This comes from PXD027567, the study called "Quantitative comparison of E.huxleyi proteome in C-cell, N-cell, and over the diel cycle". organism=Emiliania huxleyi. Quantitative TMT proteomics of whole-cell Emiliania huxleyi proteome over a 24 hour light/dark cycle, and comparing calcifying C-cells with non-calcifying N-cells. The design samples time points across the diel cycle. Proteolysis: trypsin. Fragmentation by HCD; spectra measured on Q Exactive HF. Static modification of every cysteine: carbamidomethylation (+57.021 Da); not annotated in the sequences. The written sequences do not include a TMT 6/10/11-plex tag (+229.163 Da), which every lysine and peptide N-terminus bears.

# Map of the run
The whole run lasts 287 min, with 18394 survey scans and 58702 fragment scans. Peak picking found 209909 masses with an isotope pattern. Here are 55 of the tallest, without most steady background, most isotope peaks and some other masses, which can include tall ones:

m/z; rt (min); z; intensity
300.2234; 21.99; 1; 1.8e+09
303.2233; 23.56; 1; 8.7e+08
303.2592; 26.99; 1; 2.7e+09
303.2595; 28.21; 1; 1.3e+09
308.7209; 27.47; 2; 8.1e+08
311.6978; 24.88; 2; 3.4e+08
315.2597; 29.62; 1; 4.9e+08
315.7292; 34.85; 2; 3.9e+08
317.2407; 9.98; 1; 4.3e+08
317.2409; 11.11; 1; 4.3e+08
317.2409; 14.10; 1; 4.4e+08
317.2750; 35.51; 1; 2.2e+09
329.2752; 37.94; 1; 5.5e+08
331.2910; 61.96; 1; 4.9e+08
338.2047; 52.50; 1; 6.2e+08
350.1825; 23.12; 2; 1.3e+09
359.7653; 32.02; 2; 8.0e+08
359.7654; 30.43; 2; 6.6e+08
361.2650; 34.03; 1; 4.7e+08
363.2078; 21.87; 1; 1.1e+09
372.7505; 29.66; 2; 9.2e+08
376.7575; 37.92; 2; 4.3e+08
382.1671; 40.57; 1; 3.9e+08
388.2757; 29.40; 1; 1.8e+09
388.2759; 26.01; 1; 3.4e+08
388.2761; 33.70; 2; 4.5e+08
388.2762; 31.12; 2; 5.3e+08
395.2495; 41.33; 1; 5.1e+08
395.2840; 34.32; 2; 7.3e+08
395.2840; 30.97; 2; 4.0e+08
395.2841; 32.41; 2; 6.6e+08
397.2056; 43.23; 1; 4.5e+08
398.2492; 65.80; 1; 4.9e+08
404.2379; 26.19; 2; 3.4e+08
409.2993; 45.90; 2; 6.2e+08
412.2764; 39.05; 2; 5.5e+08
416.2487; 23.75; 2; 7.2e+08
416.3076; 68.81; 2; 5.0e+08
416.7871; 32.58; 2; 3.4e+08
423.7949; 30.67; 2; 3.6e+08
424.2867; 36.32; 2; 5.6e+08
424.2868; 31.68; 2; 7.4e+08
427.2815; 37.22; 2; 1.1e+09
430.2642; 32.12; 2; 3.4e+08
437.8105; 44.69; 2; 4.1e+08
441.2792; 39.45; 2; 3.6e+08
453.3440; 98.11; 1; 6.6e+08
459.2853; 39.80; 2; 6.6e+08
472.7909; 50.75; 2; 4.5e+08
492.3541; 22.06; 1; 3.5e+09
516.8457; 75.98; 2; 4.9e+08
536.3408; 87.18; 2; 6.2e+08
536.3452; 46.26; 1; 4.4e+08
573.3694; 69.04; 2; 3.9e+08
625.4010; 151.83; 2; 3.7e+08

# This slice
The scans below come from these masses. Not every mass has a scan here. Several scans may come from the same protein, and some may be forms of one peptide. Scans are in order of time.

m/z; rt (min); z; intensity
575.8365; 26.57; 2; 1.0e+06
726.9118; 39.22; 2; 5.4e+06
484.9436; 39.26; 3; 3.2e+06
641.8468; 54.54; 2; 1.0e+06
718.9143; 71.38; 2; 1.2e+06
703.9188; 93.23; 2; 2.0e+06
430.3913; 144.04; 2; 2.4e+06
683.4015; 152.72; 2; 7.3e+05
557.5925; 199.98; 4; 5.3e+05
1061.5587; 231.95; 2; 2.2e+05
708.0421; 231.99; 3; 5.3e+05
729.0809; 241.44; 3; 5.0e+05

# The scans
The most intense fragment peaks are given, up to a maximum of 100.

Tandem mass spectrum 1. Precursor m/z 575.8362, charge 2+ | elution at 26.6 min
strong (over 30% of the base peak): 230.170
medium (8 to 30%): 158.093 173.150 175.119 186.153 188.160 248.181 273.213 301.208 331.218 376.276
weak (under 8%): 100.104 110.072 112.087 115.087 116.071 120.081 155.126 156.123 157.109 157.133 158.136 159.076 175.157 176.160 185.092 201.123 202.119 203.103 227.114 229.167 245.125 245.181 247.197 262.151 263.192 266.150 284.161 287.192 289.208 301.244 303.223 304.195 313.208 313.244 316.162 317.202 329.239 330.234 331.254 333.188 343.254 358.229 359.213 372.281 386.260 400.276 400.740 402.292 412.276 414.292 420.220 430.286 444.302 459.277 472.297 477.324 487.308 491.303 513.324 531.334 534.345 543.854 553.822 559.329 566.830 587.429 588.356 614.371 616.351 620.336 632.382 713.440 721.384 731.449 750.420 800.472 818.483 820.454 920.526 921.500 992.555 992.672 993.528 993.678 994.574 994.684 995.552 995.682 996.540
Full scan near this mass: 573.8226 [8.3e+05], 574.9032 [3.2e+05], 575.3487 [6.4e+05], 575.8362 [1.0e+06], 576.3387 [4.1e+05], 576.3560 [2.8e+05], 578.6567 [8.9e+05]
Best match: TVTTVSASR [99%]
Protein: Diphosphomevalonate decarboxylase (MVD1, R1C3R4)
Assignments: imm. R-NH3 (112.087) | y1-H2O (157.109) | y1-NH3 (158.093) | y1 (175.119) | cleaved tag (230.170) | y2-NH3 (245.125) | y2 (262.151) | a1 (303.223) | y3-NH3 (316.162) | b1 (331.218) | y3 (333.188) | a2 (402.292) | b2-H2O (412.276) | y4 (420.220) | b2 (430.286) | b3-H2O (513.324) | b3 (531.334) | parent-H2O(2+) (566.830) | b4-H2O (614.371) | y6 (620.336) | b4 (632.382) | b5-H2O (713.440) | y7 (721.384) | b5 (731.449) | b6-H2O (800.472) | b6 (818.483) | y8 (820.454)

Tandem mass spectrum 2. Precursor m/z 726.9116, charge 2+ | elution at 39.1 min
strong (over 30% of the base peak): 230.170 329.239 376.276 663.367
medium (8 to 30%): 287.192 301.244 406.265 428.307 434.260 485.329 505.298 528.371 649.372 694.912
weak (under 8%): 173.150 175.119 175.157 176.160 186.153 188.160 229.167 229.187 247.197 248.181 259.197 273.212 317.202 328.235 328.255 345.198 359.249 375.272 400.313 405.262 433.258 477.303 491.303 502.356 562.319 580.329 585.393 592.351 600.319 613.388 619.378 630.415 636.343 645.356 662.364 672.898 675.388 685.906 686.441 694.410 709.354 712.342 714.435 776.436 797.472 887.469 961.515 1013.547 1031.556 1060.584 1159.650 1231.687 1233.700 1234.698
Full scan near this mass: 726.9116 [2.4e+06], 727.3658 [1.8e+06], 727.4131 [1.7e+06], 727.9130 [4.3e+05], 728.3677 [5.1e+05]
Best match: VVGQTM(+15.99)TDK [99%]
Protein: dTDP-glucose 4,6-dehydratase (EHUX00137_LOCUS19325, R1FQ76)
Assignments: cleaved tag (230.170) | a1 (301.244) | b1 (329.239) | y1-NH3 (359.249) | y1 (376.276) | a2 (400.313) | b2 (428.307) | b3 (485.329) | y2 (491.303) | a4 (585.393) | y3 (592.351) | b4 (613.388) | y4-CH4SO (675.388) | a5 (686.441) | parent-CH4SO(2+) (694.912) | b5 (714.435) | y5-CH4SO (776.436) | b6-CH4SO (797.472) | y7-CH4SO (961.515) | b8-CH4SO (1013.547) | y8-CH4SO (1060.584)

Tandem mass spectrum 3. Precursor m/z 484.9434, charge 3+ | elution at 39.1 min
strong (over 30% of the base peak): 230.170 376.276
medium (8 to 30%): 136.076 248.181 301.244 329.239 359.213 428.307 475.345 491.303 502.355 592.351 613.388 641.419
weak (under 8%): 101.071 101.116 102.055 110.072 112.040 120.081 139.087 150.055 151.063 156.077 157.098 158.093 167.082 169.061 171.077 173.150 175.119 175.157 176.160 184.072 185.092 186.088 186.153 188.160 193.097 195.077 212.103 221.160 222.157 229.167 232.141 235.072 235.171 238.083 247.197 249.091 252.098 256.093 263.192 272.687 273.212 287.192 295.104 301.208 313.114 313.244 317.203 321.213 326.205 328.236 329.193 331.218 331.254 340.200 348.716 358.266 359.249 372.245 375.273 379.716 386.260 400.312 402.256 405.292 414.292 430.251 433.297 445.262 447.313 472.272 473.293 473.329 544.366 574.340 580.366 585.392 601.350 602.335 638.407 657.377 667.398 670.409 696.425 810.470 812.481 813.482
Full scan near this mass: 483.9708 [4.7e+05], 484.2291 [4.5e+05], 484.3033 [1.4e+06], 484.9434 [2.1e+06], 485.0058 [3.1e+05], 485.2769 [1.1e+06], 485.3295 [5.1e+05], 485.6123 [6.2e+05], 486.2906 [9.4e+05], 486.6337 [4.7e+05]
The same neutral mass as scan 2, at another charge and at about the same time. Shared peaks include that scan's b1, b2, b4, y1, y2 and y3.
Best match: VVGQTM(+15.99)TDK [99%]
Protein: dTDP-glucose 4,6-dehydratase (EHUX00137_LOCUS19325, R1FQ76)
Assignments: imm. Q (101.071) | cleaved tag (230.170) | a1 (301.244) | b1 (329.239) | y1-H2O (358.266) | y1-NH3 (359.249) | y1 (376.276) | a2 (400.312) | b2 (428.307) | y2-H2O (473.293) | y2 (491.303) | y3-H2O (574.340) | a4 (585.392) | y3 (592.351) | b4 (613.388) | b5-H2O (696.425)

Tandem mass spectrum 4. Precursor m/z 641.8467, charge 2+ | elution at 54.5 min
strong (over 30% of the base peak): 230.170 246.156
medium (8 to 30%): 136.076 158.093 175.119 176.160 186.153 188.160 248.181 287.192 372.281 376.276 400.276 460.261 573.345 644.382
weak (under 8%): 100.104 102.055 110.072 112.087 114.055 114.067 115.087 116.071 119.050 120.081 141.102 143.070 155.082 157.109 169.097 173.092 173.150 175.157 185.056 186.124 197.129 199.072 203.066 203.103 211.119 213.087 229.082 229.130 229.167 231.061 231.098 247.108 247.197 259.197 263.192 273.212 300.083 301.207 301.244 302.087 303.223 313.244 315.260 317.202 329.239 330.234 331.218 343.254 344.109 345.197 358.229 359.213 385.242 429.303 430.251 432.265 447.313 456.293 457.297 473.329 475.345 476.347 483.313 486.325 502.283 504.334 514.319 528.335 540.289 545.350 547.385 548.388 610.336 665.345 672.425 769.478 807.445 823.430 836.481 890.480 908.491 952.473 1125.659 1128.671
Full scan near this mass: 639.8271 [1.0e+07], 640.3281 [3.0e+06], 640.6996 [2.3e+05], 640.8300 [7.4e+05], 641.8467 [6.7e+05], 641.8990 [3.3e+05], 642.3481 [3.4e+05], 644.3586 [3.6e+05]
Best match: TELAYTEAR [99%]
Protein: SWIRM domain-containing protein (EHUX00137_LOCUS47610, A0A7S3U1B9)
Assignments: imm. E (102.055) | imm. R-NH3 (112.087) | imm. Y (136.076) | y1-H2O (157.109) | y1-NH3 (158.093) | y1 (175.119) | y2-NH3 (229.130) | cleaved tag (230.170) | y2 (246.156) | a1 (303.223) | b1 (331.218) | a2 (432.265) | b2 (460.261) | a3 (545.350) | b3 (573.345) | b4 (644.382) | b5 (807.445) | y7 (823.430) | b6-H2O (890.480) | b6 (908.491) | y8 (952.473)
Another precursor seems to contribute: GLGGPPAGAK/2 at m/z 641.90, with y1 (376.276) | b2 (400.276) | y2 (447.313) | b3 (457.297) | y3 (504.334) | b4 (514.319) | y5 (672.425) | y6 (769.478) | b8 (836.481)

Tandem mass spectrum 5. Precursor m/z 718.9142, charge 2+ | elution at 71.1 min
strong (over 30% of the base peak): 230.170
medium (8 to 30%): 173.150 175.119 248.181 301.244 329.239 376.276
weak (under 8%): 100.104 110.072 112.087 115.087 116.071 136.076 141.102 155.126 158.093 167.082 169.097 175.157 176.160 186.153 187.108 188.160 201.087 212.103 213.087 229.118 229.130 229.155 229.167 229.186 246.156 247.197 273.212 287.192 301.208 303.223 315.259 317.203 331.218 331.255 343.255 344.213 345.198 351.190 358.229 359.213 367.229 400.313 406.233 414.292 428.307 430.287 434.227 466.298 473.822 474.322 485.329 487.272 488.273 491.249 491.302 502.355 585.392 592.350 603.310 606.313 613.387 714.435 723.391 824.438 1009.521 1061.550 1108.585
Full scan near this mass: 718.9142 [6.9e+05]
Relative to scan 3, the neutral mass is about 15.99 Da lighter. Shared peaks include scan 3's b1, b2, b4, y1, y2 and y3.
Best match: VVGQTMTDK [99%]
Protein: dTDP-glucose 4,6-dehydratase (EHUX00137_LOCUS19325, R1FQ76)
Assignments: cleaved tag (230.170) | a1 (301.244) | b1 (329.239) | y1 (376.276) | a2 (400.313) | b2 (428.307) | b3 (485.329) | y2 (491.302) | a4 (585.392) | y3 (592.350) | b4 (613.387) | b5 (714.435) | y4 (723.391) | y5 (824.438) | y7 (1009.521) | b8 (1061.550) | y8 (1108.585)

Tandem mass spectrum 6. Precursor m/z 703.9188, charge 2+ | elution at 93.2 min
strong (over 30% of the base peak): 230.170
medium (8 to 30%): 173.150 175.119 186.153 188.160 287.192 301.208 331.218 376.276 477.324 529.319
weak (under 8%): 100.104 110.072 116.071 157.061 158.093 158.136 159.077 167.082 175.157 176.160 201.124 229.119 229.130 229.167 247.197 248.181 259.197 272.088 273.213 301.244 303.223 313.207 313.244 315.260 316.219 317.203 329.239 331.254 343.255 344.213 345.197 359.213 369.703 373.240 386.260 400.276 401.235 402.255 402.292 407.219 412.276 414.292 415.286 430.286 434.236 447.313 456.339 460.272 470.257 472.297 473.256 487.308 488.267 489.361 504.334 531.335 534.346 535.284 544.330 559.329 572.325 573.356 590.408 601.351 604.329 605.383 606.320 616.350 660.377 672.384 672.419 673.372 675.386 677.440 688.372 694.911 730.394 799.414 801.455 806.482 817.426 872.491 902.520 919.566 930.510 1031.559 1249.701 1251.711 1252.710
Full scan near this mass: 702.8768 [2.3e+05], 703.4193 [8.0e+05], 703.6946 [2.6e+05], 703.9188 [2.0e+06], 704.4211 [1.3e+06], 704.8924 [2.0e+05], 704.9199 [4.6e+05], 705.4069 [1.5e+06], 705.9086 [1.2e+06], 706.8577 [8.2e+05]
Best match: GNSLESLTK [99%]
Protein: dTDP-glucose 4,6-dehydratase (EHUX00137_LOCUS19325, R1FQ76)
Assignments: cleaved tag (230.170) | a1 (259.197) | b1 (287.192) | a2 (373.240) | y1 (376.276) | b2 (401.235) | a3 (460.272) | b3-H2O (470.257) | y2 (477.324) | b3 (488.267) | a4 (573.356) | y3 (590.408) | b4 (601.351) | y4 (677.440) | parent-H2O(2+) (694.911) | b5 (730.394) | b6-H2O (799.414) | y5 (806.482) | b6 (817.426) | a7 (902.520) | y6 (919.566) | b7 (930.510) | b8 (1031.559)

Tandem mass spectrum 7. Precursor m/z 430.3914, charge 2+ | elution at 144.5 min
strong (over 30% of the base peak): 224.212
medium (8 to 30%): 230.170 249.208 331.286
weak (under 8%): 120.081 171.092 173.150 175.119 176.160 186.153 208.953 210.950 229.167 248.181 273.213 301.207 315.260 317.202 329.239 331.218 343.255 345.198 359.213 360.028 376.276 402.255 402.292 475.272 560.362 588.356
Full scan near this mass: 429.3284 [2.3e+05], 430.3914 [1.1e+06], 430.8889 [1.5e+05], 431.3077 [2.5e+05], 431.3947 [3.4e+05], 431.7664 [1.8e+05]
Best match: not identified

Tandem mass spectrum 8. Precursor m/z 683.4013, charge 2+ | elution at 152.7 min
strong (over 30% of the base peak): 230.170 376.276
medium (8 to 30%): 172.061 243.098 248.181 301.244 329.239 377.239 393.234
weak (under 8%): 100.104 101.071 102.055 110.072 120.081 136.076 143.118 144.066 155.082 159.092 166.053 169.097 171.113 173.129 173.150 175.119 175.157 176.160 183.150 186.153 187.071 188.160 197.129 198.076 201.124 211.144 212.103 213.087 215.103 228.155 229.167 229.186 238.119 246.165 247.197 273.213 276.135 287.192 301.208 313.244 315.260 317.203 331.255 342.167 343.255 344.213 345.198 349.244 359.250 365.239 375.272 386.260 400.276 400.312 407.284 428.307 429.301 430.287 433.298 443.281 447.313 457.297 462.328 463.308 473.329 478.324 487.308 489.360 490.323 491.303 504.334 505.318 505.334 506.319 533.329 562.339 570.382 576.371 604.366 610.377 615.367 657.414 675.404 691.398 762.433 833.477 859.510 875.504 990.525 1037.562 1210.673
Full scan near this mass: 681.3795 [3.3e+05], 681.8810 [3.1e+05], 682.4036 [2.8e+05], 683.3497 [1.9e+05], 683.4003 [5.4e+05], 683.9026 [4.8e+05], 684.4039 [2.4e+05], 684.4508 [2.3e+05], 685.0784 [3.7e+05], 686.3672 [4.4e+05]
Best match: VGFAAWEK [99%]
Protein: UDP-glucose:glycoprotein glucosyltransferase (EHUX00137_LOCUS23002, A0A7S3WJ53)
Assignments: imm. E (102.055) | imm. F (120.081) | imm. W (159.092) | cleaved tag (230.170) | int(GFA) (276.135) | a1 (301.244) | b1 (329.239) | y1-NH3 (359.250) | y1 (376.276) | b2 (386.260) | y2-H2O (487.308) | y2 (505.318) | a3 (505.334) | b3 (533.329) | a4 (576.371) | b4 (604.366) | b5 (675.404) | y3 (691.398) | y4 (762.433) | y5 (833.477) | b7 (990.525) | y7 (1037.562)

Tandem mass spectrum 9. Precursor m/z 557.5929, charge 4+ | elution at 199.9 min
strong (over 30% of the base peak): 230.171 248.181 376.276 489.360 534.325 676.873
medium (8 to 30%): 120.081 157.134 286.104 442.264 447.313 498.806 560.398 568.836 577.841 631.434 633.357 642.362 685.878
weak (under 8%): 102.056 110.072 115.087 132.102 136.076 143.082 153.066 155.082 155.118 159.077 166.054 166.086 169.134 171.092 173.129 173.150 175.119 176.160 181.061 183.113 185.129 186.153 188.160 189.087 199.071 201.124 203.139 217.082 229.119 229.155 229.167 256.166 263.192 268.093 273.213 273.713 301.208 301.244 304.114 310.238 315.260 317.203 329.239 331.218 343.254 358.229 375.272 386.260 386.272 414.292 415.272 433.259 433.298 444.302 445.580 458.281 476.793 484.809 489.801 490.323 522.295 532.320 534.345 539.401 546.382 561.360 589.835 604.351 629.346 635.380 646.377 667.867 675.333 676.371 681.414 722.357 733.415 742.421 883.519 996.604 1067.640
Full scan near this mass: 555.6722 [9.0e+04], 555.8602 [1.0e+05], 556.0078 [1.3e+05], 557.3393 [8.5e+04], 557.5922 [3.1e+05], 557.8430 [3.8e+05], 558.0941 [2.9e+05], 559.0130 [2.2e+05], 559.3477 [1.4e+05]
Best match: RPVEATLASESLLAALK [99%]
Protein: Diphosphomevalonate decarboxylase (MVD1, R1C3R4)
Assignments: imm. E (102.056) | int(AA-CO) (115.087) | int(AA) (143.082) | int(LA-CO) (157.134) | int(AS) (159.077) | int(SL-CO) (173.129) | int(SL-H2O) (183.113) | int(LA) (185.129) | int(SE-CO) (189.087) | int(SE-H2O) (199.071) | int(SL) (201.124) | int(SE) (217.082) | int(VE) (229.119) | cleaved tag (230.171) | int(LAA) (256.166) | int(SES-H2O) (286.104) | int(SES) (304.114) | y1 (376.276) | b1 (386.272) | b6-H2O(2+) (433.259) | b6(2+) (442.264) | y2 (489.360) | b7-H2O(2+) (489.801) | b7(2+) (498.806) | b8(2+) (534.325) | y3 (560.398) | b9-H2O(2+) (568.836) | b9(2+) (577.841) | y4 (631.434) | b10-H2O(2+) (633.357) | b10(2+) (642.362) | b11-H2O(2+) (676.873) | b11(2+) (685.878) | b12-H2O(2+) (733.415) | b12(2+) (742.421) | b6 (883.519) | b7 (996.604) | b8 (1067.640)

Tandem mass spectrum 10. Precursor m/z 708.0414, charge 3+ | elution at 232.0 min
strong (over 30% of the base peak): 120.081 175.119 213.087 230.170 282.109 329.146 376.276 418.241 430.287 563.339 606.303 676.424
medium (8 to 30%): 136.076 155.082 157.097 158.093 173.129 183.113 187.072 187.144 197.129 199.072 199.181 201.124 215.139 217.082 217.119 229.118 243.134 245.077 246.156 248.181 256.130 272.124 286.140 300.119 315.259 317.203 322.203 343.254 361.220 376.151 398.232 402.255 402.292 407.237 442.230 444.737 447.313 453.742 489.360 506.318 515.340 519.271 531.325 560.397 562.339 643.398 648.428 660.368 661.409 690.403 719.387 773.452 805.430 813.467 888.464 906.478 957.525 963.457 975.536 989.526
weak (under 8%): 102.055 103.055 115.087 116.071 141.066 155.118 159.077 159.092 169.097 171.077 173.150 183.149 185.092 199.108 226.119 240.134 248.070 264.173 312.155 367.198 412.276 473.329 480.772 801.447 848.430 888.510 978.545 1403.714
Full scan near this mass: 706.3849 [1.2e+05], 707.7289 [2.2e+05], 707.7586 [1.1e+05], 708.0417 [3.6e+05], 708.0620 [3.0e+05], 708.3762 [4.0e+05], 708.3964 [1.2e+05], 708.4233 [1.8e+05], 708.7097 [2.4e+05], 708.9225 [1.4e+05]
Best match: LYGLPDSLADELSCIAR [99%]
Protein: Diphosphomevalonate decarboxylase (MVD1, R1C3R4)
Assignments: imm. E (102.055) | imm. Y (136.076) | y1-NH3 (158.093) | y1 (175.119) | cleaved tag (230.170) | y2 (246.156) | int(PDS-H2O) (282.109) | int(PDS) (300.119) | a1 (315.259) | b1 (343.254) | b2 (506.318) | y4 (519.271) | b3 (563.339) | y5 (606.303) | a4 (648.428) | b4 (676.424) | y6 (719.387) | y7 (848.430) | b6 (888.510) | b7-H2O (957.525) | y8 (963.457) | b7 (975.536) | b11 (1403.714)
Another precursor seems to contribute: SLPYDTLLSELEIGSVR/3 at m/z 707.73, with y3 (361.220) | y4 (418.241) | b2 (430.287) | y5 (531.325) | y6 (660.368) | b4 (690.403) | y7 (773.452) | b5 (805.430) | b6 (906.478) | y9 (989.526)

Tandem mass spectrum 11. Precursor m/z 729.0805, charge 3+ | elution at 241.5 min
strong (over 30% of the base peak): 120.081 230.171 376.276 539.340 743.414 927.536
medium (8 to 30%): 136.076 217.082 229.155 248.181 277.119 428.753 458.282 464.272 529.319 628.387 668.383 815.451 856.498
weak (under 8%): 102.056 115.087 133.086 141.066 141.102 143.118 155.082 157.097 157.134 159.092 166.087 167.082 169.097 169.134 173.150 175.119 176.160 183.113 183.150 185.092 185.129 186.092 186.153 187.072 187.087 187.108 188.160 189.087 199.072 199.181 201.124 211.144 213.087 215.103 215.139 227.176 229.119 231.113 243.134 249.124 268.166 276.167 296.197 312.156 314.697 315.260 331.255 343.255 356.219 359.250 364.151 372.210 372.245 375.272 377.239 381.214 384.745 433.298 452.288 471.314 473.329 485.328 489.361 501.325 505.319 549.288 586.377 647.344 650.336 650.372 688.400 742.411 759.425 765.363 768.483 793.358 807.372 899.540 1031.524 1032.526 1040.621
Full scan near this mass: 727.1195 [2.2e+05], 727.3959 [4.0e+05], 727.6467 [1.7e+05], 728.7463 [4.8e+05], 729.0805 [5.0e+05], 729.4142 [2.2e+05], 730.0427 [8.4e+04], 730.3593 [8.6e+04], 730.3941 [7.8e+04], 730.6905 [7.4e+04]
Best match: LDAVDLALLSEFEYK via the M+1 peak [99%]
Protein: UDP-glucose:glycoprotein glucosyltransferase (EHUX00137_LOCUS23002, A0A7S3WJ53)
Assignments: imm. E (102.056) | imm. F (120.081) | imm. Y (136.076) | int(LA-CO) (157.134) | int(LS-H2O) (183.113) | int(LA) (185.129) | int(DA) (187.072) | int(VD-CO) (187.108) | int(SE-CO) (189.087) | int(SE-H2O) (199.072) | int(LL-CO) (199.181) | int(LS) (201.124) | int(VD) (215.103) | int(SE) (217.082) | int(LL) (227.176) | int(DL) (229.119) | cleaved tag (230.171) | int(EF-CO) (249.124) | int(EF) (277.119) | a1 (315.260) | b1 (343.255) | y1-NH3 (359.250) | int(SEF) (364.151) | y1 (376.276) | b2 (458.282) | a3 (501.325) | b3 (529.319) | y2 (539.340) | b4 (628.387) | y3-H2O (650.372) | y3 (668.383) | b5 (743.414) | y4 (815.451) | b6 (856.498) | a7 (899.540) | b7 (927.536) | y6 (1031.524) | y6 isotope (1032.526) | b8 (1040.621)

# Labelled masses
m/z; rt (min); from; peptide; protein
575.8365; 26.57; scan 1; TVTTVSASR; MVD1
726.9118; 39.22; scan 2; VVGQTM(+15.99)TDK; dTDP-glucose 4,6-dehydratase (R1FQ76)
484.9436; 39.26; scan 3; VVGQTM(+15.99)TDK; dTDP-glucose 4,6-dehydratase (R1FQ76)
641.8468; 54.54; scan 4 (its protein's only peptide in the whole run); TELAYTEAR; SWIRM domain-containing protein (A0A7S3U1B9) (rests on one peptide)
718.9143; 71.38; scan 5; VVGQTMTDK; dTDP-glucose 4,6-dehydratase (R1FQ76)
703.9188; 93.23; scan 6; GNSLESLTK; dTDP-glucose 4,6-dehydratase (R1FQ76)
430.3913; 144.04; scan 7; unassigned; -
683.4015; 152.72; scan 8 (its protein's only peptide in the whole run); VGFAAWEK; UDP-glucose:glycoprotein glucosyltransferase (A0A7S3WJ53) (rests on one peptide)
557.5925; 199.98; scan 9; RPVEATLASESLLAALK; MVD1
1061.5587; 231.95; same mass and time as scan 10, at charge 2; LYGLPDSLADELSCIAR; MVD1
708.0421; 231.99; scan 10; LYGLPDSLADELSCIAR; MVD1
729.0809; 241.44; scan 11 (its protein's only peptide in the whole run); LDAVDLALLSEFEYK via the M+1 peak; UDP-glucose:glycoprotein glucosyltransferase (A0A7S3WJ53) (rests on one peptide)

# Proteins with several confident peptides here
- Scans 1, 9 and 10: 3 peptides of Diphosphomevalonate decarboxylase (MVD1, R1C3R4). These scans cover residues 48-56, 143-159 and 340-356 of its 439 residues.
- Scans 2, 3, 5 and 6: 2 peptides of dTDP-glucose 4,6-dehydratase (EHUX00137_LOCUS19325, R1FQ76). These scans cover residues 340-348 and 351-359 of its 368 residues.
- Scans 8 and 11: 2 peptides of UDP-glucose:glycoprotein glucosyltransferase (EHUX00137_LOCUS23002, A0A7S3WJ53). These scans cover residues 356-363 and 454-468 of its 1230 residues.